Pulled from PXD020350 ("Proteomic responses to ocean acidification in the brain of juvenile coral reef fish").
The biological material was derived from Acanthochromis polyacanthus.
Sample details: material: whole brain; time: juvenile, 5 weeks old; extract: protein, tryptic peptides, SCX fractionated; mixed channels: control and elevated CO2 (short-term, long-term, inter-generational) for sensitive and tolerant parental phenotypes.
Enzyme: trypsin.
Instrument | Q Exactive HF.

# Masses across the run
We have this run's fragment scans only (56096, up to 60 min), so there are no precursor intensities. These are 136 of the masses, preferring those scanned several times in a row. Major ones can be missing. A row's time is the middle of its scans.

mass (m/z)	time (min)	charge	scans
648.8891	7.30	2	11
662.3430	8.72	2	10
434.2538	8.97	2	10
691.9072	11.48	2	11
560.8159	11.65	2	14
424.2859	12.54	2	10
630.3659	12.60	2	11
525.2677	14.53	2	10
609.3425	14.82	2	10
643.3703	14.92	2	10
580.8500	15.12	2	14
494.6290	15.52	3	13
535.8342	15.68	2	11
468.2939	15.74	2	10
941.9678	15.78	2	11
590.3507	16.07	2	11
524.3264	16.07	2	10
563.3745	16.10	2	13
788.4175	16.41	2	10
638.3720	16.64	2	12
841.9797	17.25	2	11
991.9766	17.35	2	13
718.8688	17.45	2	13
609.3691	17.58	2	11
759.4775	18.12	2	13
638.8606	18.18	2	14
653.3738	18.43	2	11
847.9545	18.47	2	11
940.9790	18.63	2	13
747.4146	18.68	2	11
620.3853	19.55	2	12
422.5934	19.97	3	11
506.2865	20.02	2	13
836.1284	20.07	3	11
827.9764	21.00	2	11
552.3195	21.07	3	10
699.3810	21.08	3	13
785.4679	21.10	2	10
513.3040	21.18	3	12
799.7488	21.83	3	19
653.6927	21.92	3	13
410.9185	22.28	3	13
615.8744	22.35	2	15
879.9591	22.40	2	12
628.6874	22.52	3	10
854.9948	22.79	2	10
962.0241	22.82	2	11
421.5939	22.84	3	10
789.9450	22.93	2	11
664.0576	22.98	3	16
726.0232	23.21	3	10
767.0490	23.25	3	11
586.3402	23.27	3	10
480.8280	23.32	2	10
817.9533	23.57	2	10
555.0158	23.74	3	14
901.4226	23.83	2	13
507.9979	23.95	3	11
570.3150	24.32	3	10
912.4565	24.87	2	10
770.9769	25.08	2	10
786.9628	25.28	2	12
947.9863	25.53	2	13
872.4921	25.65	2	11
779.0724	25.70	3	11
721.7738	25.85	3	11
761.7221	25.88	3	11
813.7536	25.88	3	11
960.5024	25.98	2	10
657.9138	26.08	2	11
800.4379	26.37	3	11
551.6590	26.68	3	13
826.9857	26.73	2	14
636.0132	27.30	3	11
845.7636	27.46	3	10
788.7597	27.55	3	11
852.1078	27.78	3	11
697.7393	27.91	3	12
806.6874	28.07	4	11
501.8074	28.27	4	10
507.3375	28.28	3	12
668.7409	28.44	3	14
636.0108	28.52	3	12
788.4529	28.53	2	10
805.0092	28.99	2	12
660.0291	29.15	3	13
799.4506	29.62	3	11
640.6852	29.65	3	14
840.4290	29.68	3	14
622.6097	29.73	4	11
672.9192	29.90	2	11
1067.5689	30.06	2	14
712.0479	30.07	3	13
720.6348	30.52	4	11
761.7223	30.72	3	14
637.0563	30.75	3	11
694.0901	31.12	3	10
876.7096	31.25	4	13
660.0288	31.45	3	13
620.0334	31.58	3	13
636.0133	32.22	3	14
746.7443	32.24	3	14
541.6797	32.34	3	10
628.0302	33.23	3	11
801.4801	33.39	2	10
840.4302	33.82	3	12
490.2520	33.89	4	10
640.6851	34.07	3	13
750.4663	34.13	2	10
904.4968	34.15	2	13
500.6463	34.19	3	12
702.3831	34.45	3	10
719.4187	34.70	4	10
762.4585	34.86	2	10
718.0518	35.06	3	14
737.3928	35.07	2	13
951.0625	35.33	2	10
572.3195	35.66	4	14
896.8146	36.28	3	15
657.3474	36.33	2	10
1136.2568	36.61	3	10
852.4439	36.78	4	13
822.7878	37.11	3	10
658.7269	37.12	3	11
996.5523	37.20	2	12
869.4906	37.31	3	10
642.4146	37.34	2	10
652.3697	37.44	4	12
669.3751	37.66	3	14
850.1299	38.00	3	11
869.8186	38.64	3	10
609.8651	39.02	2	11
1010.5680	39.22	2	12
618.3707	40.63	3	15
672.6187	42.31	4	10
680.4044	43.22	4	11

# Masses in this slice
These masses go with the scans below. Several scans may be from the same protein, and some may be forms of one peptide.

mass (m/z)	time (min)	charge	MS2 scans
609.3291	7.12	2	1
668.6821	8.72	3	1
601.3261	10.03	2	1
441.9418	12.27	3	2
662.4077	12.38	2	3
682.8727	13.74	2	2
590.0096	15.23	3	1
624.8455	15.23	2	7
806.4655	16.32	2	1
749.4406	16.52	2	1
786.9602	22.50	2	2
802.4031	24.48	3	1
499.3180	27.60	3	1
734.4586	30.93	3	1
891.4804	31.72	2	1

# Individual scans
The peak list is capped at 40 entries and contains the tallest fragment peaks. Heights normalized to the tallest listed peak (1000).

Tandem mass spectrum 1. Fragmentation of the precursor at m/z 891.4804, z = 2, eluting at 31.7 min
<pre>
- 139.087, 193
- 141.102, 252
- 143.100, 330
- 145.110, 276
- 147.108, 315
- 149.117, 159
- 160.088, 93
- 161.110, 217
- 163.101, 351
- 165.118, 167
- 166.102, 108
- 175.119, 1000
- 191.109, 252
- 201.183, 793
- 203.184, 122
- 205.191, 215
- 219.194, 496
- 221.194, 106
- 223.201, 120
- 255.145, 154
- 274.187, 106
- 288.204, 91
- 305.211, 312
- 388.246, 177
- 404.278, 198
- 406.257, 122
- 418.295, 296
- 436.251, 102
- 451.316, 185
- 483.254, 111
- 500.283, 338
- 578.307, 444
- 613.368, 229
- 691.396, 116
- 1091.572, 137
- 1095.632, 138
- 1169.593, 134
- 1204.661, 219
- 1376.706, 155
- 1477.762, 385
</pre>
Interpretation: [+304.2054]-TGDIFTTEIPIDR
Conf.: near certain
From: Protocadherin 1a (A0A3Q1EQG1)
Marked peaks:
<pre>
- 139.087, 193 (unassigned)
- 141.102, 252 (unassigned)
- 143.100, 330 (unassigned)
- 145.110, 276 (unassigned)
- 147.108, 315 (unassigned)
- 149.117, 159 (unassigned)
- 160.088, 93 (unassigned)
- 161.110, 217 (unassigned)
- 163.101, 351 (unassigned)
- 165.118, 167 (unassigned)
- 166.102, 108 (unassigned)
- 175.119, 1000 (y1)
- 191.109, 252 (unassigned)
- 201.183, 793 (unassigned)
- 203.184, 122 (unassigned)
- 205.191, 215 (unassigned)
- 219.194, 496 (unassigned)
- 221.194, 106 (unassigned)
- 223.201, 120 (unassigned)
- 255.145, 154 (unassigned)
- 274.187, 106 (unassigned)
- 288.204, 91 (unassigned)
- 305.211, 312 (intact tag)
- 388.246, 177 (unassigned)
- 404.278, 198 (unassigned)
- 406.257, 122 (b1)
- 418.295, 296 (unassigned)
- 436.251, 102 (unassigned)
- 451.316, 185 (unassigned)
- 483.254, 111 (y4-NH3)
- 500.283, 338 (y4)
- 578.307, 444 (b3)
- 613.368, 229 (y5)
- 691.396, 116 (b4)
- 1091.572, 137 (y9)
- 1095.632, 138 (unassigned)
- 1169.593, 134 (b8)
- 1204.661, 219 (y10)
- 1376.706, 155 (y12)
- 1477.762, 385 (unassigned)
</pre>

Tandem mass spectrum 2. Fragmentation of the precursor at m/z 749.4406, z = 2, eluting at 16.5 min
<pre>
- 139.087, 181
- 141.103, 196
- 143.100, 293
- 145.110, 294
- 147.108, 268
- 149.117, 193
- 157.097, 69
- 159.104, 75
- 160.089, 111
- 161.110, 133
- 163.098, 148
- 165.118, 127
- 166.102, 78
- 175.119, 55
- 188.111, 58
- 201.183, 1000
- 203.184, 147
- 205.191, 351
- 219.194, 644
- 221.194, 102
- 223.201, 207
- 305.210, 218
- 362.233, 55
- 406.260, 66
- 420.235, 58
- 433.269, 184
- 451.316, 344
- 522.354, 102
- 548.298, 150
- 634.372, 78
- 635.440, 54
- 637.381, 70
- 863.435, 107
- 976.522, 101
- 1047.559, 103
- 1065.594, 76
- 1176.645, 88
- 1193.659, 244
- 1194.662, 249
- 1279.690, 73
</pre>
Interpretation: [+304.2054]-QDSDIIAK[+304.2054]
Conf.: near certain
From: U1 small nuclear ribonucleoprotein A (A0A3Q1F7E7)
Marked peaks:
<pre>
- 139.087, 181 (unassigned)
- 141.103, 196 (unassigned)
- 143.100, 293 (unassigned)
- 145.110, 294 (unassigned)
- 147.108, 268 (unassigned)
- 149.117, 193 (unassigned)
- 157.097, 69 (unassigned)
- 159.104, 75 (unassigned)
- 160.089, 111 (unassigned)
- 161.110, 133 (unassigned)
- 163.098, 148 (unassigned)
- 165.118, 127 (unassigned)
- 166.102, 78 (unassigned)
- 175.119, 55 (unassigned)
- 188.111, 58 (unassigned)
- 201.183, 1000 (unassigned)
- 203.184, 147 (unassigned)
- 205.191, 351 (unassigned)
- 219.194, 644 (unassigned)
- 221.194, 102 (unassigned)
- 223.201, 207 (unassigned)
- 305.210, 218 (intact tag)
- 362.233, 55 (unassigned)
- 406.260, 66 (unassigned)
- 420.235, 58 (unassigned)
- 433.269, 184 (b1)
- 451.316, 344 (y1)
- 522.354, 102 (y2)
- 548.298, 150 (b2)
- 634.372, 78 (unassigned)
- 635.440, 54 (y3)
- 637.381, 70 (unassigned)
- 863.435, 107 (b5)
- 976.522, 101 (b6)
- 1047.559, 103 (b7)
- 1065.594, 76 (y7)
- 1176.645, 88 (unassigned)
- 1193.659, 244 (unassigned)
- 1194.662, 249 (unassigned)
- 1279.690, 73 (unassigned)
</pre>

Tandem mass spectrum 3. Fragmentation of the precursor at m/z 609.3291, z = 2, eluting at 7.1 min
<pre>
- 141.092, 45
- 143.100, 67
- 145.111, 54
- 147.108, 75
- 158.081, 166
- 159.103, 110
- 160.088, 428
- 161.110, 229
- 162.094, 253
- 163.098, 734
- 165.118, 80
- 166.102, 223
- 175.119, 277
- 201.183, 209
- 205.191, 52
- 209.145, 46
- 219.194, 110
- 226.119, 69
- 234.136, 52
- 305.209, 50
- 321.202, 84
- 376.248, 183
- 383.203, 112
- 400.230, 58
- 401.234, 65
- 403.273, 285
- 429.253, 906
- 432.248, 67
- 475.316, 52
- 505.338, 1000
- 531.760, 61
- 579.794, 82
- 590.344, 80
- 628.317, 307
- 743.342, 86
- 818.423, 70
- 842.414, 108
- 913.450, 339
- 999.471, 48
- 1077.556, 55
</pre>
Interpretation: [+304.2054]-AVDGGNPQR
Conf.: near certain
From: Protocadherin 1a (A0A3Q1EQG1)
Marked peaks:
<pre>
- 141.092, 45 (unassigned)
- 143.100, 67 (unassigned)
- 145.111, 54 (unassigned)
- 147.108, 75 (unassigned)
- 158.081, 166 (unassigned)
- 159.103, 110 (unassigned)
- 160.088, 428 (unassigned)
- 161.110, 229 (unassigned)
- 162.094, 253 (unassigned)
- 163.098, 734 (unassigned)
- 165.118, 80 (unassigned)
- 166.102, 223 (unassigned)
- 175.119, 277 (y1)
- 201.183, 209 (unassigned)
- 205.191, 52 (unassigned)
- 209.145, 46 (unassigned)
- 219.194, 110 (unassigned)
- 226.119, 69 (unassigned)
- 234.136, 52 (unassigned)
- 305.209, 50 (unassigned)
- 321.202, 84 (unassigned)
- 376.248, 183 (b1)
- 383.203, 112 (y3-NH3)
- 400.230, 58 (y3)
- 401.234, 65 (unassigned)
- 403.273, 285 (unassigned)
- 429.253, 906 (unassigned)
- 432.248, 67 (unassigned)
- 475.316, 52 (b2)
- 505.338, 1000 (unassigned)
- 531.760, 61 (unassigned)
- 579.794, 82 (unassigned)
- 590.344, 80 (b3)
- 628.317, 307 (y6)
- 743.342, 86 (y7)
- 818.423, 70 (b6)
- 842.414, 108 (y8)
- 913.450, 339 (unassigned)
- 999.471, 48 (unassigned)
- 1077.556, 55 (unassigned)
</pre>

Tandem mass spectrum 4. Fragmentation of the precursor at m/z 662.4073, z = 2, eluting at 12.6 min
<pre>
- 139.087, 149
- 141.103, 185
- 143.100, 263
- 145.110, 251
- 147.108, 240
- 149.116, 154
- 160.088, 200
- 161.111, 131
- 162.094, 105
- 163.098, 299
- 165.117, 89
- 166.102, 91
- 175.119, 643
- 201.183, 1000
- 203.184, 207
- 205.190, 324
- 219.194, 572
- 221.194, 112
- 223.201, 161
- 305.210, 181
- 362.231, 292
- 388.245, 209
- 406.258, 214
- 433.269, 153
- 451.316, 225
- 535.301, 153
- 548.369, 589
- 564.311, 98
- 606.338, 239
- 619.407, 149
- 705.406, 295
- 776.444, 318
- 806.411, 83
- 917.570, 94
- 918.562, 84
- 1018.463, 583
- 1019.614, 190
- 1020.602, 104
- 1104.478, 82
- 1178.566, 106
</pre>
Interpretation: [+304.2054]-TEAVAPK[+304.2054]
Conf.: near certain
From: Apoptosis inhibitor 5 (A0A3Q1G8Q6)
Marked peaks:
<pre>
- 139.087, 149 (unassigned)
- 141.103, 185 (unassigned)
- 143.100, 263 (unassigned)
- 145.110, 251 (unassigned)
- 147.108, 240 (unassigned)
- 149.116, 154 (unassigned)
- 160.088, 200 (unassigned)
- 161.111, 131 (unassigned)
- 162.094, 105 (unassigned)
- 163.098, 299 (unassigned)
- 165.117, 89 (unassigned)
- 166.102, 91 (unassigned)
- 175.119, 643 (unassigned)
- 201.183, 1000 (unassigned)
- 203.184, 207 (unassigned)
- 205.190, 324 (unassigned)
- 219.194, 572 (unassigned)
- 221.194, 112 (unassigned)
- 223.201, 161 (unassigned)
- 305.210, 181 (intact tag)
- 362.231, 292 (unassigned)
- 388.245, 209 (unassigned)
- 406.258, 214 (b1)
- 433.269, 153 (unassigned)
- 451.316, 225 (y1)
- 535.301, 153 (b2)
- 548.369, 589 (y2)
- 564.311, 98 (unassigned)
- 606.338, 239 (b3)
- 619.407, 149 (y3)
- 705.406, 295 (b4)
- 776.444, 318 (b5)
- 806.411, 83 (unassigned)
- 917.570, 94 (unassigned)
- 918.562, 84 (unassigned)
- 1018.463, 583 (unassigned)
- 1019.614, 190 (unassigned)
- 1020.602, 104 (unassigned)
- 1104.478, 82 (unassigned)
- 1178.566, 106 (unassigned)
</pre>

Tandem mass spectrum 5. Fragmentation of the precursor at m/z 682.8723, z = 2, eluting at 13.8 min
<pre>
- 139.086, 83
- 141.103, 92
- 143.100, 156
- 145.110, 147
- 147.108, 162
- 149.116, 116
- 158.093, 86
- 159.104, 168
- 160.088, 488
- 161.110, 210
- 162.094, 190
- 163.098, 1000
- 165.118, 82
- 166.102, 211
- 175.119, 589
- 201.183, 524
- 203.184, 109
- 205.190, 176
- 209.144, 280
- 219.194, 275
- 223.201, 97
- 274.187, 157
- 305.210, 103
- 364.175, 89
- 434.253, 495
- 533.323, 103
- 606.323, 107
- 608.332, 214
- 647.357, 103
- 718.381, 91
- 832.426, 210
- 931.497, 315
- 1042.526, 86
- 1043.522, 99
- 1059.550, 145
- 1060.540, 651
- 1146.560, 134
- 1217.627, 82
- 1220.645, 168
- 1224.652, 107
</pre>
Interpretation: [+304.2054]-EVNSASNALR
Conf.: very likely
From: U1 small nuclear ribonucleoprotein A (A0A3Q1F7E7)
Marked peaks:
<pre>
- 139.086, 83 (unassigned)
- 141.103, 92 (unassigned)
- 143.100, 156 (unassigned)
- 145.110, 147 (unassigned)
- 147.108, 162 (unassigned)
- 149.116, 116 (unassigned)
- 158.093, 86 (y1-NH3)
- 159.104, 168 (unassigned)
- 160.088, 488 (unassigned)
- 161.110, 210 (unassigned)
- 162.094, 190 (unassigned)
- 163.098, 1000 (unassigned)
- 165.118, 82 (unassigned)
- 166.102, 211 (unassigned)
- 175.119, 589 (y1)
- 201.183, 524 (unassigned)
- 203.184, 109 (unassigned)
- 205.190, 176 (unassigned)
- 209.144, 280 (unassigned)
- 219.194, 275 (unassigned)
- 223.201, 97 (unassigned)
- 274.187, 157 (unassigned)
- 305.210, 103 (intact tag)
- 364.175, 89 (unassigned)
- 434.253, 495 (b1)
- 533.323, 103 (b2)
- 606.323, 107 (unassigned)
- 608.332, 214 (unassigned)
- 647.357, 103 (b3)
- 718.381, 91 (y7)
- 832.426, 210 (y8)
- 931.497, 315 (y9)
- 1042.526, 86 (unassigned)
- 1043.522, 99 (unassigned)
- 1059.550, 145 (b8-H2O)
- 1060.540, 651 (unassigned)
- 1146.560, 134 (unassigned)
- 1217.627, 82 (unassigned)
- 1220.645, 168 (unassigned)
- 1224.652, 107 (unassigned)
</pre>

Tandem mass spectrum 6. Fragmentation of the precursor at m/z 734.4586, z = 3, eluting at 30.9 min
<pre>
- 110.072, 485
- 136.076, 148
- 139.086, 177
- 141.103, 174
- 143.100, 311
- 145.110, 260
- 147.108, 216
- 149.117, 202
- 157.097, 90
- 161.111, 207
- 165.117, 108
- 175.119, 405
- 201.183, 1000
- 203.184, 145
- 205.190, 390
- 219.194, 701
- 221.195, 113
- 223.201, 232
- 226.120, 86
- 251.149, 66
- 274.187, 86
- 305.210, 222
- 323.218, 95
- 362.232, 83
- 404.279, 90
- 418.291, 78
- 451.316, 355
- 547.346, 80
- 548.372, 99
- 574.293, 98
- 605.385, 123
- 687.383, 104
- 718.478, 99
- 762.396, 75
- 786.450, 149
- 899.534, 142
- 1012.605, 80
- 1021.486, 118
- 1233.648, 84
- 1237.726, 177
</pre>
Interpretation: [+304.2054]-GGK[+304.2054]LPQLIVLGNLDR
Conf.: near certain
From: Protocadherin 1a (A0A3Q1EQG1)
Marked peaks:
<pre>
- 110.072, 485 (unassigned)
- 136.076, 148 (unassigned)
- 139.086, 177 (unassigned)
- 141.103, 174 (unassigned)
- 143.100, 311 (unassigned)
- 145.110, 260 (unassigned)
- 147.108, 216 (unassigned)
- 149.117, 202 (unassigned)
- 157.097, 90 (unassigned)
- 161.111, 207 (unassigned)
- 165.117, 108 (unassigned)
- 175.119, 405 (y1)
- 201.183, 1000 (unassigned)
- 203.184, 145 (unassigned)
- 205.190, 390 (unassigned)
- 219.194, 701 (unassigned)
- 221.195, 113 (unassigned)
- 223.201, 232 (unassigned)
- 226.120, 86 (unassigned)
- 251.149, 66 (unassigned)
- 274.187, 86 (unassigned)
- 305.210, 222 (unassigned)
- 323.218, 95 (unassigned)
- 362.232, 83 (b1)
- 404.279, 90 (unassigned)
- 418.291, 78 (unassigned)
- 451.316, 355 (unassigned)
- 547.346, 80 (unassigned)
- 548.372, 99 (unassigned)
- 574.293, 98 (y5)
- 605.385, 123 (unassigned)
- 687.383, 104 (y6)
- 718.478, 99 (unassigned)
- 762.396, 75 (unassigned)
- 786.450, 149 (y7)
- 899.534, 142 (y8)
- 1012.605, 80 (y9)
- 1021.486, 118 (unassigned)
- 1233.648, 84 (unassigned)
- 1237.726, 177 (y11)
</pre>

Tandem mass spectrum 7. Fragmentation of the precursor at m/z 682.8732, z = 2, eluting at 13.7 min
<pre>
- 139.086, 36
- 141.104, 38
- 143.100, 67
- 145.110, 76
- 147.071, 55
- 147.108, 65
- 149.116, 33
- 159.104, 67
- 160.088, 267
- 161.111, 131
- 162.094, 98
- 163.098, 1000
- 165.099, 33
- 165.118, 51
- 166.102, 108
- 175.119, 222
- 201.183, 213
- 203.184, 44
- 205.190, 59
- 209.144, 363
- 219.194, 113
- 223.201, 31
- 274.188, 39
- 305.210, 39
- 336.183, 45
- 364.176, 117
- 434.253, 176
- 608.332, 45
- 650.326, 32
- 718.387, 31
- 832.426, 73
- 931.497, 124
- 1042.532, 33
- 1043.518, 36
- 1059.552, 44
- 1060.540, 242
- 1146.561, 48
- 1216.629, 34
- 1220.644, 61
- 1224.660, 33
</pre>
The same precursor as scan 5 and at about the same time. The peaks in common include that scan's b1, y1, y7, y8 and y9.
Interpretation: [+304.2054]-EVNSASNALR
Conf.: very likely
From: U1 small nuclear ribonucleoprotein A (A0A3Q1F7E7)
Marked peaks:
<pre>
- 139.086, 36 (unassigned)
- 141.104, 38 (unassigned)
- 143.100, 67 (unassigned)
- 145.110, 76 (unassigned)
- 147.071, 55 (unassigned)
- 147.108, 65 (unassigned)
- 149.116, 33 (unassigned)
- 159.104, 67 (unassigned)
- 160.088, 267 (unassigned)
- 161.111, 131 (unassigned)
- 162.094, 98 (unassigned)
- 163.098, 1000 (unassigned)
- 165.099, 33 (unassigned)
- 165.118, 51 (unassigned)
- 166.102, 108 (unassigned)
- 175.119, 222 (y1)
- 201.183, 213 (unassigned)
- 203.184, 44 (unassigned)
- 205.190, 59 (unassigned)
- 209.144, 363 (unassigned)
- 219.194, 113 (unassigned)
- 223.201, 31 (unassigned)
- 274.188, 39 (unassigned)
- 305.210, 39 (intact tag)
- 336.183, 45 (unassigned)
- 364.176, 117 (unassigned)
- 434.253, 176 (b1)
- 608.332, 45 (unassigned)
- 650.326, 32 (unassigned)
- 718.387, 31 (y7)
- 832.426, 73 (y8)
- 931.497, 124 (y9)
- 1042.532, 33 (unassigned)
- 1043.518, 36 (unassigned)
- 1059.552, 44 (unassigned)
- 1060.540, 242 (unassigned)
- 1146.561, 48 (unassigned)
- 1216.629, 34 (unassigned)
- 1220.644, 61 (unassigned)
- 1224.660, 33 (unassigned)
</pre>

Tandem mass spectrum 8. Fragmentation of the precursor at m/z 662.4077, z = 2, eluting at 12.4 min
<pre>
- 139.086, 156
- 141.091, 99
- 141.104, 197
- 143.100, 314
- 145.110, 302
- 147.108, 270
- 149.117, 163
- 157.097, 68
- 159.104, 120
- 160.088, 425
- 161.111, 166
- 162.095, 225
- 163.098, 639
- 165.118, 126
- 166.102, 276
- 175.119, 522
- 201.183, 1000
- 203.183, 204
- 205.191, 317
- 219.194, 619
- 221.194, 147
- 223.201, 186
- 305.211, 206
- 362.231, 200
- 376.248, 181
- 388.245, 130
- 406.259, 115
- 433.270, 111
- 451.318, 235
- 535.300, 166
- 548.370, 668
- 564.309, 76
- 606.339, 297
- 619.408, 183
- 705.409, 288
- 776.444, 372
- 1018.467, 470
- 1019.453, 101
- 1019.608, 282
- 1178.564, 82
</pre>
The same precursor as scan 4 and at about the same time. Recurring here: scan 4's b1, b2, b3, b4, b5, y1, y2 and y3.
Interpretation: [+304.2054]-TEAVAPK[+304.2054]
Conf.: near certain
From: Apoptosis inhibitor 5 (A0A3Q1G8Q6)
Marked peaks:
<pre>
- 139.086, 156 (unassigned)
- 141.091, 99 (unassigned)
- 141.104, 197 (unassigned)
- 143.100, 314 (unassigned)
- 145.110, 302 (unassigned)
- 147.108, 270 (unassigned)
- 149.117, 163 (unassigned)
- 157.097, 68 (unassigned)
- 159.104, 120 (unassigned)
- 160.088, 425 (unassigned)
- 161.111, 166 (unassigned)
- 162.095, 225 (unassigned)
- 163.098, 639 (unassigned)
- 165.118, 126 (unassigned)
- 166.102, 276 (unassigned)
- 175.119, 522 (unassigned)
- 201.183, 1000 (unassigned)
- 203.183, 204 (unassigned)
- 205.191, 317 (unassigned)
- 219.194, 619 (unassigned)
- 221.194, 147 (unassigned)
- 223.201, 186 (unassigned)
- 305.211, 206 (intact tag)
- 362.231, 200 (unassigned)
- 376.248, 181 (unassigned)
- 388.245, 130 (unassigned)
- 406.259, 115 (b1)
- 433.270, 111 (unassigned)
- 451.318, 235 (y1)
- 535.300, 166 (b2)
- 548.370, 668 (y2)
- 564.309, 76 (unassigned)
- 606.339, 297 (b3)
- 619.408, 183 (y3)
- 705.409, 288 (b4)
- 776.444, 372 (b5)
- 1018.467, 470 (unassigned)
- 1019.453, 101 (unassigned)
- 1019.608, 282 (unassigned)
- 1178.564, 82 (unassigned)
</pre>

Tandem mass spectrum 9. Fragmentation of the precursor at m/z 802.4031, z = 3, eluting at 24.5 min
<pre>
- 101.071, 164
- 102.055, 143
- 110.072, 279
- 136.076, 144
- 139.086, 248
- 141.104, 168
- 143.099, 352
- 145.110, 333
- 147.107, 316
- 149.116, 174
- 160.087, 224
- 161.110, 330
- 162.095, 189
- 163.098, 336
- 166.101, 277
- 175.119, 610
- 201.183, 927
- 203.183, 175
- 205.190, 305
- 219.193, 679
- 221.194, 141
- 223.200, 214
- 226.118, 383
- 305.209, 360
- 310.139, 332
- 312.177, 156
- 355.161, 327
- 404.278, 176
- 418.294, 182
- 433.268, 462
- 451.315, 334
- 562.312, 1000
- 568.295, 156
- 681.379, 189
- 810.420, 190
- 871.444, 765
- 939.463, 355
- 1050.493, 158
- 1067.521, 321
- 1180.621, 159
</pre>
Interpretation: [+304.2054]-QEPPDPQELQEELQQHR
Conf.: near certain
From: Histone deacetylase (A0A3Q1G3W3)
Marked peaks:
<pre>
- 101.071, 164 (imm Q)
- 102.055, 143 (imm E)
- 110.072, 279 (imm H)
- 136.076, 144 (unassigned)
- 139.086, 248 (unassigned)
- 141.104, 168 (unassigned)
- 143.099, 352 (unassigned)
- 145.110, 333 (unassigned)
- 147.107, 316 (unassigned)
- 149.116, 174 (unassigned)
- 160.087, 224 (unassigned)
- 161.110, 330 (unassigned)
- 162.095, 189 (unassigned)
- 163.098, 336 (unassigned)
- 166.101, 277 (unassigned)
- 175.119, 610 (y1)
- 201.183, 927 (unassigned)
- 203.183, 175 (unassigned)
- 205.190, 305 (unassigned)
- 219.193, 679 (unassigned)
- 221.194, 141 (unassigned)
- 223.200, 214 (unassigned)
- 226.118, 383 (unassigned)
- 305.209, 360 (intact tag)
- 310.139, 332 (int. PPD)
- 312.177, 156 (y2)
- 355.161, 327 (int. PQE)
- 404.278, 176 (unassigned)
- 418.294, 182 (unassigned)
- 433.268, 462 (b1)
- 451.315, 334 (unassigned)
- 562.312, 1000 (b2)
- 568.295, 156 (y4)
- 681.379, 189 (y5)
- 810.420, 190 (y6)
- 871.444, 765 (b5)
- 939.463, 355 (y7)
- 1050.493, 158 (y8-NH3)
- 1067.521, 321 (y8)
- 1180.621, 159 (unassigned)
</pre>

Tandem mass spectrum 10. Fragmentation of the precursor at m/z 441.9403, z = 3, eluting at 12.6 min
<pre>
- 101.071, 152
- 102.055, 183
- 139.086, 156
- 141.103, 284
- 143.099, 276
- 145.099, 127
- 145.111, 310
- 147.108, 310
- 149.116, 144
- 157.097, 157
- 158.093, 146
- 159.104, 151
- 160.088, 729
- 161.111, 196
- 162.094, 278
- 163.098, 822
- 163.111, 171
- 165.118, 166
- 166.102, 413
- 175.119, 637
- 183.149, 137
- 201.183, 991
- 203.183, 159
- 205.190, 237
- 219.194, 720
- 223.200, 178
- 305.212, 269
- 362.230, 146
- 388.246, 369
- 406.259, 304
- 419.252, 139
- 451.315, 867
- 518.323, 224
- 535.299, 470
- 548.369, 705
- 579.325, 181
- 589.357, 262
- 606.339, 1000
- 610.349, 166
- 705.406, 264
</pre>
Same neutral mass as scan 4, in a different charge state and at about the same time. Recurring here: that scan's b1, b2, b3, b4, y1 and y2.
Interpretation: [+304.2054]-TEAVAPK[+304.2054]
Conf.: near certain
From: Apoptosis inhibitor 5 (A0A3Q1G8Q6)
Marked peaks:
<pre>
- 101.071, 152 (unassigned)
- 102.055, 183 (imm E)
- 139.086, 156 (unassigned)
- 141.103, 284 (unassigned)
- 143.099, 276 (unassigned)
- 145.099, 127 (unassigned)
- 145.111, 310 (unassigned)
- 147.108, 310 (unassigned)
- 149.116, 144 (unassigned)
- 157.097, 157 (unassigned)
- 158.093, 146 (unassigned)
- 159.104, 151 (unassigned)
- 160.088, 729 (unassigned)
- 161.111, 196 (unassigned)
- 162.094, 278 (unassigned)
- 163.098, 822 (unassigned)
- 163.111, 171 (unassigned)
- 165.118, 166 (unassigned)
- 166.102, 413 (unassigned)
- 175.119, 637 (unassigned)
- 183.149, 137 (unassigned)
- 201.183, 991 (unassigned)
- 203.183, 159 (unassigned)
- 205.190, 237 (unassigned)
- 219.194, 720 (unassigned)
- 223.200, 178 (unassigned)
- 305.212, 269 (intact tag)
- 362.230, 146 (unassigned)
- 388.246, 369 (unassigned)
- 406.259, 304 (b1)
- 419.252, 139 (unassigned)
- 451.315, 867 (y1)
- 518.323, 224 (unassigned)
- 535.299, 470 (b2)
- 548.369, 705 (y2)
- 579.325, 181 (unassigned)
- 589.357, 262 (unassigned)
- 606.339, 1000 (b3)
- 610.349, 166 (unassigned)
- 705.406, 264 (b4)
</pre>

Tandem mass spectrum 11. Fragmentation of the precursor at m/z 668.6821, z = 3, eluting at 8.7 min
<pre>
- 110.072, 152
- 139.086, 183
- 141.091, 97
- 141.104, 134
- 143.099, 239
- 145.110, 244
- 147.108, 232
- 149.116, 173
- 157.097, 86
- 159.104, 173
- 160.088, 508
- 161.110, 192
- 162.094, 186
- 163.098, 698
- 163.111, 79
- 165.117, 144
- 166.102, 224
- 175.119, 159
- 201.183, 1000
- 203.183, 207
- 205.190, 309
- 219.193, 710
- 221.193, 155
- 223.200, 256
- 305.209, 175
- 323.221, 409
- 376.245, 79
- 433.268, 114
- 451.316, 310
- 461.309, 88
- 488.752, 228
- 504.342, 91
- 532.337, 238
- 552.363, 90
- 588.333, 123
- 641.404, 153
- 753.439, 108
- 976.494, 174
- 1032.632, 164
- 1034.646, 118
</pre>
Interpretation: [+304.2054]-RPSSEDMGSGGSTK[+304.2054]
Conf.: very likely
From: Apoptosis inhibitor 5 (A0A3Q1G8Q6)
Marked peaks:
<pre>
- 110.072, 152 (unassigned)
- 139.086, 183 (unassigned)
- 141.091, 97 (unassigned)
- 141.104, 134 (unassigned)
- 143.099, 239 (unassigned)
- 145.110, 244 (unassigned)
- 147.108, 232 (unassigned)
- 149.116, 173 (unassigned)
- 157.097, 86 (unassigned)
- 159.104, 173 (unassigned)
- 160.088, 508 (unassigned)
- 161.110, 192 (unassigned)
- 162.094, 186 (unassigned)
- 163.098, 698 (unassigned)
- 163.111, 79 (unassigned)
- 165.117, 144 (unassigned)
- 166.102, 224 (unassigned)
- 175.119, 159 (unassigned)
- 201.183, 1000 (unassigned)
- 203.183, 207 (unassigned)
- 205.190, 309 (unassigned)
- 219.193, 710 (unassigned)
- 221.193, 155 (unassigned)
- 223.200, 256 (unassigned)
- 305.209, 175 (intact tag)
- 323.221, 409 (unassigned)
- 376.245, 79 (unassigned)
- 433.268, 114 (unassigned)
- 451.316, 310 (y1)
- 461.309, 88 (b1)
- 488.752, 228 (b6²⁺)
- 504.342, 91 (unassigned)
- 532.337, 238 (unassigned)
- 552.363, 90 (y2)
- 588.333, 123 (unassigned)
- 641.404, 153 (unassigned)
- 753.439, 108 (y5)
- 976.494, 174 (b6)
- 1032.632, 164 (unassigned)
- 1034.646, 118 (unassigned)
</pre>

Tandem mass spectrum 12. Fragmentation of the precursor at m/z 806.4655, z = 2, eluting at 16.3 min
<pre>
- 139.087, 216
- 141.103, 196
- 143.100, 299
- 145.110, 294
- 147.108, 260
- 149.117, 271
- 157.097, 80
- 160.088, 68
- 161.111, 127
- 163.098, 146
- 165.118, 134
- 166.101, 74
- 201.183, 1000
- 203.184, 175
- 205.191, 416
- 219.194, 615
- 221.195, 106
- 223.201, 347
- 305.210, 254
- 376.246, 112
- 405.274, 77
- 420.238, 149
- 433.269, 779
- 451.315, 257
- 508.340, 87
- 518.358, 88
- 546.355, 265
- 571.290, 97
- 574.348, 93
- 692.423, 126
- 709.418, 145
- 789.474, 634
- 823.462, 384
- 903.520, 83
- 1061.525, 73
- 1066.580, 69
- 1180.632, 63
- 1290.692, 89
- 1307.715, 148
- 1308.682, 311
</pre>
Interpretation: [+304.2054]-QIYNPPSGK[+304.2054]
Conf.: near certain
From: Apoptosis inhibitor 5 (A0A3Q1G8Q6)
Marked peaks:
<pre>
- 139.087, 216 (unassigned)
- 141.103, 196 (unassigned)
- 143.100, 299 (unassigned)
- 145.110, 294 (unassigned)
- 147.108, 260 (unassigned)
- 149.117, 271 (unassigned)
- 157.097, 80 (unassigned)
- 160.088, 68 (unassigned)
- 161.111, 127 (unassigned)
- 163.098, 146 (unassigned)
- 165.118, 134 (unassigned)
- 166.101, 74 (unassigned)
- 201.183, 1000 (unassigned)
- 203.184, 175 (unassigned)
- 205.191, 416 (unassigned)
- 219.194, 615 (unassigned)
- 221.195, 106 (unassigned)
- 223.201, 347 (unassigned)
- 305.210, 254 (intact tag)
- 376.246, 112 (unassigned)
- 405.274, 77 (a1)
- 420.238, 149 (unassigned)
- 433.269, 779 (b1)
- 451.315, 257 (y1)
- 508.340, 87 (y2)
- 518.358, 88 (a2)
- 546.355, 265 (b2)
- 571.290, 97 (unassigned)
- 574.348, 93 (unassigned)
- 692.423, 126 (y4)
- 709.418, 145 (b3)
- 789.474, 634 (y5)
- 823.462, 384 (b4)
- 903.520, 83 (y6)
- 1061.525, 73 (unassigned)
- 1066.580, 69 (y7)
- 1180.632, 63 (unassigned)
- 1290.692, 89 (unassigned)
- 1307.715, 148 (unassigned)
- 1308.682, 311 (unassigned)
</pre>

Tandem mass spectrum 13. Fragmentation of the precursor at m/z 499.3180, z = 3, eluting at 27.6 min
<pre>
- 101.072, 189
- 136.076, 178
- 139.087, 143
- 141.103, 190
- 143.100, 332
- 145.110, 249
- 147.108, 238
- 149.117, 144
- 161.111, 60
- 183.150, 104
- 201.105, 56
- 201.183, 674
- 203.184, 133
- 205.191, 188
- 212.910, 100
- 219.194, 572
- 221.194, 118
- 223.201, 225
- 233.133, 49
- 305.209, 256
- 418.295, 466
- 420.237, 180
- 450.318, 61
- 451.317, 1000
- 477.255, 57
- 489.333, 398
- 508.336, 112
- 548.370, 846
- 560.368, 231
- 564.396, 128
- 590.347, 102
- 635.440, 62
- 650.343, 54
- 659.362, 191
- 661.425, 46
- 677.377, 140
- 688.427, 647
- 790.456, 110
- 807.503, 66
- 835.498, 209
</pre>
Interpretation: [+304.2054]-LAAQFIPK[+304.2054]
Conf.: near certain
From: Apoptosis inhibitor 5 (A0A3Q1G8Q6)
Marked peaks:
<pre>
- 101.072, 189 (imm Q)
- 136.076, 178 (unassigned)
- 139.087, 143 (unassigned)
- 141.103, 190 (unassigned)
- 143.100, 332 (unassigned)
- 145.110, 249 (unassigned)
- 147.108, 238 (unassigned)
- 149.117, 144 (unassigned)
- 161.111, 60 (unassigned)
- 183.150, 104 (unassigned)
- 201.105, 56 (unassigned)
- 201.183, 674 (unassigned)
- 203.184, 133 (unassigned)
- 205.191, 188 (unassigned)
- 212.910, 100 (unassigned)
- 219.194, 572 (unassigned)
- 221.194, 118 (unassigned)
- 223.201, 225 (unassigned)
- 233.133, 49 (unassigned)
- 305.209, 256 (intact tag)
- 418.295, 466 (b1)
- 420.237, 180 (unassigned)
- 450.318, 61 (unassigned)
- 451.317, 1000 (y1)
- 477.255, 57 (unassigned)
- 489.333, 398 (b2)
- 508.336, 112 (unassigned)
- 548.370, 846 (y2)
- 560.368, 231 (b3)
- 564.396, 128 (unassigned)
- 590.347, 102 (unassigned)
- 635.440, 62 (unassigned)
- 650.343, 54 (unassigned)
- 659.362, 191 (unassigned)
- 661.425, 46 (unassigned)
- 677.377, 140 (unassigned)
- 688.427, 647 (b4)
- 790.456, 110 (unassigned)
- 807.503, 66 (a5)
- 835.498, 209 (b5)
</pre>

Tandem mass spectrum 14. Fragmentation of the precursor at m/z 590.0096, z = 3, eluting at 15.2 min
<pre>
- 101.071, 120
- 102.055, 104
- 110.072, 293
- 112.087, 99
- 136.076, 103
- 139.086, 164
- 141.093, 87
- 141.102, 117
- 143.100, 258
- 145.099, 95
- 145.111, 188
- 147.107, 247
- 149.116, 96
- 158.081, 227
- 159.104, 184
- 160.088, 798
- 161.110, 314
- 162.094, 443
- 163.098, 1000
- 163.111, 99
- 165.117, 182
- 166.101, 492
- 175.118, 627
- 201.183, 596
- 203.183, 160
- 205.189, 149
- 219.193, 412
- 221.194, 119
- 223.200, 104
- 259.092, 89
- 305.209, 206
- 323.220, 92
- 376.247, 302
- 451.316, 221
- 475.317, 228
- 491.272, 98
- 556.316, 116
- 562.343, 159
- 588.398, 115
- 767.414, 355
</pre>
Interpretation: [+304.2054]-AVLEQRPNPNAVR
Conf.: near certain
From: Histone deacetylase (A0A3Q1G3W3)
Marked peaks:
<pre>
- 101.071, 120 (imm Q)
- 102.055, 104 (imm E)
- 110.072, 293 (unassigned)
- 112.087, 99 (imm R-NH3)
- 136.076, 103 (unassigned)
- 139.086, 164 (unassigned)
- 141.093, 87 (unassigned)
- 141.102, 117 (unassigned)
- 143.100, 258 (unassigned)
- 145.099, 95 (unassigned)
- 145.111, 188 (unassigned)
- 147.107, 247 (unassigned)
- 149.116, 96 (unassigned)
- 158.081, 227 (unassigned)
- 159.104, 184 (unassigned)
- 160.088, 798 (unassigned)
- 161.110, 314 (unassigned)
- 162.094, 443 (unassigned)
- 163.098, 1000 (unassigned)
- 163.111, 99 (unassigned)
- 165.117, 182 (unassigned)
- 166.101, 492 (unassigned)
- 175.118, 627 (y1)
- 201.183, 596 (unassigned)
- 203.183, 160 (unassigned)
- 205.189, 149 (unassigned)
- 219.193, 412 (unassigned)
- 221.194, 119 (unassigned)
- 223.200, 104 (unassigned)
- 259.092, 89 (unassigned)
- 305.209, 206 (intact tag)
- 323.220, 92 (unassigned)
- 376.247, 302 (b1)
- 451.316, 221 (unassigned)
- 475.317, 228 (b2)
- 491.272, 98 (unassigned)
- 556.316, 116 (y5)
- 562.343, 159 (unassigned)
- 588.398, 115 (b3)
- 767.414, 355 (y7)
</pre>

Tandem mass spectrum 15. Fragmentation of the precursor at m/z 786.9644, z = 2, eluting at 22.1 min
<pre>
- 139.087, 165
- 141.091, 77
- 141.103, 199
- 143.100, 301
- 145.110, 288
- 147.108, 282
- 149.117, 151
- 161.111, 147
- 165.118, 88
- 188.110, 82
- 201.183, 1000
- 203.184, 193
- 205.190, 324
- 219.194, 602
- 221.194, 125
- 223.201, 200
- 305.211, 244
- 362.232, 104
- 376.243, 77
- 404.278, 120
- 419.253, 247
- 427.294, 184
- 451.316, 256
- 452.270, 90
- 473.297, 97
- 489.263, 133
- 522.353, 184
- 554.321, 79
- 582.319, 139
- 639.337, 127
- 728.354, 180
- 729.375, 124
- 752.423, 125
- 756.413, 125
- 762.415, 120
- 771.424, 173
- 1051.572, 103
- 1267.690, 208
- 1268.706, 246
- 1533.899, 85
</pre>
Interpretation: [+304.2054]-NYGILADAK[+304.2054]
Conf.: near certain
From: Apoptosis inhibitor 5 (A0A3Q1G8Q6)
Marked peaks:
<pre>
- 139.087, 165 (unassigned)
- 141.091, 77 (unassigned)
- 141.103, 199 (unassigned)
- 143.100, 301 (unassigned)
- 145.110, 288 (unassigned)
- 147.108, 282 (unassigned)
- 149.117, 151 (unassigned)
- 161.111, 147 (unassigned)
- 165.118, 88 (unassigned)
- 188.110, 82 (unassigned)
- 201.183, 1000 (unassigned)
- 203.184, 193 (unassigned)
- 205.190, 324 (unassigned)
- 219.194, 602 (unassigned)
- 221.194, 125 (unassigned)
- 223.201, 200 (unassigned)
- 305.211, 244 (intact tag)
- 362.232, 104 (unassigned)
- 376.243, 77 (unassigned)
- 404.278, 120 (unassigned)
- 419.253, 247 (b1)
- 427.294, 184 (unassigned)
- 451.316, 256 (y1)
- 452.270, 90 (unassigned)
- 473.297, 97 (unassigned)
- 489.263, 133 (unassigned)
- 522.353, 184 (y2)
- 554.321, 79 (a2)
- 582.319, 139 (b2)
- 639.337, 127 (b3)
- 728.354, 180 (unassigned)
- 729.375, 124 (unassigned)
- 752.423, 125 (b4)
- 756.413, 125 (unassigned)
- 762.415, 120 (unassigned)
- 771.424, 173 (unassigned)
- 1051.572, 103 (b7)
- 1267.690, 208 (unassigned)
- 1268.706, 246 (unassigned)
- 1533.899, 85 (unassigned)
</pre>

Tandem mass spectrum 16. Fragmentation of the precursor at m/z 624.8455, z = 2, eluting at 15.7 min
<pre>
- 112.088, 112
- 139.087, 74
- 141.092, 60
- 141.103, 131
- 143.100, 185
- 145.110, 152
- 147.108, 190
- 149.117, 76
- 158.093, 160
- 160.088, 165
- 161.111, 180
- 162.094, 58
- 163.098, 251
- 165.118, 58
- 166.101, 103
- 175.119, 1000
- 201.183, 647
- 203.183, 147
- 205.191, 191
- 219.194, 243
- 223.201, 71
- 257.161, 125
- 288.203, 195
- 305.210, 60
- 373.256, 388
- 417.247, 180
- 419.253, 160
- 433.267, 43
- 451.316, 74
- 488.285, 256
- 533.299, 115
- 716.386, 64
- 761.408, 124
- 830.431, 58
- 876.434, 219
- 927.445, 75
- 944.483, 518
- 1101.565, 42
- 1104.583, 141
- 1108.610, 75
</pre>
Interpretation: [+304.2054]-NNIDDVVR
Conf.: near certain
From: Phosphatidylinositol 3,4,5-trisphosphate 3-phosphatase and dual-specificity protein phosphatase PTEN (A0A3Q1GCL8)
Marked peaks:
<pre>
- 112.088, 112 (imm R-NH3)
- 139.087, 74 (unassigned)
- 141.092, 60 (unassigned)
- 141.103, 131 (unassigned)
- 143.100, 185 (unassigned)
- 145.110, 152 (unassigned)
- 147.108, 190 (unassigned)
- 149.117, 76 (unassigned)
- 158.093, 160 (y1-NH3)
- 160.088, 165 (unassigned)
- 161.111, 180 (unassigned)
- 162.094, 58 (unassigned)
- 163.098, 251 (unassigned)
- 165.118, 58 (unassigned)
- 166.101, 103 (unassigned)
- 175.119, 1000 (y1)
- 201.183, 647 (unassigned)
- 203.183, 147 (unassigned)
- 205.191, 191 (unassigned)
- 219.194, 243 (unassigned)
- 223.201, 71 (unassigned)
- 257.161, 125 (y2-NH3)
- 288.203, 195 (unassigned)
- 305.210, 60 (intact tag)
- 373.256, 388 (y3)
- 417.247, 180 (unassigned)
- 419.253, 160 (b1)
- 433.267, 43 (unassigned)
- 451.316, 74 (unassigned)
- 488.285, 256 (y4)
- 533.299, 115 (b2)
- 716.386, 64 (y6)
- 761.408, 124 (b4)
- 830.431, 58 (y7)
- 876.434, 219 (b5)
- 927.445, 75 (unassigned)
- 944.483, 518 (unassigned)
- 1101.565, 42 (unassigned)
- 1104.583, 141 (unassigned)
- 1108.610, 75 (unassigned)
</pre>

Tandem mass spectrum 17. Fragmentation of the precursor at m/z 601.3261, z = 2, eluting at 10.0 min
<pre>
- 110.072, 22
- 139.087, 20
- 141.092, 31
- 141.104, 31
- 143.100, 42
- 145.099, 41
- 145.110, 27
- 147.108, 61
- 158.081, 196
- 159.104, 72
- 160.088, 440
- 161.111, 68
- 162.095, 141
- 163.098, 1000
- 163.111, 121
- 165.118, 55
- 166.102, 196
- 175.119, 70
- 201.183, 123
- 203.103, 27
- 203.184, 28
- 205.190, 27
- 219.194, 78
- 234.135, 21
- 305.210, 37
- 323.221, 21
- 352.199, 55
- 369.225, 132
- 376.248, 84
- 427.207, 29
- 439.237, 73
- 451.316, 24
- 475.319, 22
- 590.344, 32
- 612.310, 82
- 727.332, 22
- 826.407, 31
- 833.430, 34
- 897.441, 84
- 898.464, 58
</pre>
Interpretation: [+304.2054]-AVDGGEPPR
Conf.: very likely
From: Protocadherin 1a (A0A3Q1EQG1)
Marked peaks:
<pre>
- 110.072, 22 (unassigned)
- 139.087, 20 (unassigned)
- 141.092, 31 (unassigned)
- 141.104, 31 (unassigned)
- 143.100, 42 (unassigned)
- 145.099, 41 (unassigned)
- 145.110, 27 (unassigned)
- 147.108, 61 (unassigned)
- 158.081, 196 (unassigned)
- 159.104, 72 (unassigned)
- 160.088, 440 (unassigned)
- 161.111, 68 (unassigned)
- 162.095, 141 (unassigned)
- 163.098, 1000 (unassigned)
- 163.111, 121 (unassigned)
- 165.118, 55 (unassigned)
- 166.102, 196 (unassigned)
- 175.119, 70 (y1)
- 201.183, 123 (unassigned)
- 203.103, 27 (unassigned)
- 203.184, 28 (unassigned)
- 205.190, 27 (unassigned)
- 219.194, 78 (unassigned)
- 234.135, 21 (unassigned)
- 305.210, 37 (unassigned)
- 323.221, 21 (unassigned)
- 352.199, 55 (y3-NH3)
- 369.225, 132 (y3)
- 376.248, 84 (b1)
- 427.207, 29 (unassigned)
- 439.237, 73 (unassigned)
- 451.316, 24 (unassigned)
- 475.319, 22 (b2)
- 590.344, 32 (b3)
- 612.310, 82 (y6)
- 727.332, 22 (y7)
- 826.407, 31 (y8)
- 833.430, 34 (b6)
- 897.441, 84 (unassigned)
- 898.464, 58 (unassigned)
</pre>

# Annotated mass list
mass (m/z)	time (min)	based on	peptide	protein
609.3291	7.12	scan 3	[+304.2054]-AVDGGNPQR	Protocadherin 1a (A0A3Q1EQG1)
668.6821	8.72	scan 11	[+304.2054]-RPSSEDMGSGGSTK[+304.2054]	Apoptosis inhibitor 5 (A0A3Q1G8Q6)
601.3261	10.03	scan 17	[+304.2054]-AVDGGEPPR	Protocadherin 1a (A0A3Q1EQG1)
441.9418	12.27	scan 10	[+304.2054]-TEAVAPK[+304.2054]	Apoptosis inhibitor 5 (A0A3Q1G8Q6)
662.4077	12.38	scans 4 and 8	[+304.2054]-TEAVAPK[+304.2054]	Apoptosis inhibitor 5 (A0A3Q1G8Q6)
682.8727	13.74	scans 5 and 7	[+304.2054]-EVNSASNALR	U1 small nuclear ribonucleoprotein A (A0A3Q1F7E7)
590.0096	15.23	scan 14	[+304.2054]-AVLEQRPNPNAVR	Histone deacetylase (A0A3Q1G3W3)
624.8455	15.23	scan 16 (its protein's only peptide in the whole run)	[+304.2054]-NNIDDVVR	Phosphatidylinositol 3,4,5-trisphosphate 3-phosphatase and dual-specificity protein phosphatase PTEN (A0A3Q1GCL8) (rests on one peptide)
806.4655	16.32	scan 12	[+304.2054]-QIYNPPSGK[+304.2054]	Apoptosis inhibitor 5 (A0A3Q1G8Q6)
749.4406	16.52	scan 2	[+304.2054]-QDSDIIAK[+304.2054]	U1 small nuclear ribonucleoprotein A (A0A3Q1F7E7)
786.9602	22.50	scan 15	[+304.2054]-NYGILADAK[+304.2054]	Apoptosis inhibitor 5 (A0A3Q1G8Q6)
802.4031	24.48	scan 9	[+304.2054]-QEPPDPQELQEELQQHR	Histone deacetylase (A0A3Q1G3W3)
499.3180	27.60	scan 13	[+304.2054]-LAAQFIPK[+304.2054]	Apoptosis inhibitor 5 (A0A3Q1G8Q6)
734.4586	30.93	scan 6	[+304.2054]-GGK[+304.2054]LPQLIVLGNLDR	Protocadherin 1a (A0A3Q1EQG1)
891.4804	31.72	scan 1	[+304.2054]-TGDIFTTEIPIDR	Protocadherin 1a (A0A3Q1EQG1)

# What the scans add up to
- Scans 1, 3, 6 and 17: 4 peptides of Protocadherin 1a (A0A3Q1EQG1). These scans cover residues 69-81, 190-204, 216-224 and 651-659 of its 1190 residues.
- Scans 2, 5 and 7: 2 peptides of U1 small nuclear ribonucleoprotein A (A0A3Q1F7E7). These scans cover residues 61-70 and 89-96 of its 282 residues.
- Scans 4, 8, 10, 11, 12, 13 and 15: 5 peptides of Apoptosis inhibitor 5 (A0A3Q1G8Q6). These scans cover residues 11-19, 45-52, 450-470 and 483-491 of its 527 residues.
- Scans 9 and 14: 2 peptides of Histone deacetylase (A0A3Q1G3W3). These scans cover residues 465-481 and 904-916 of its 983 residues.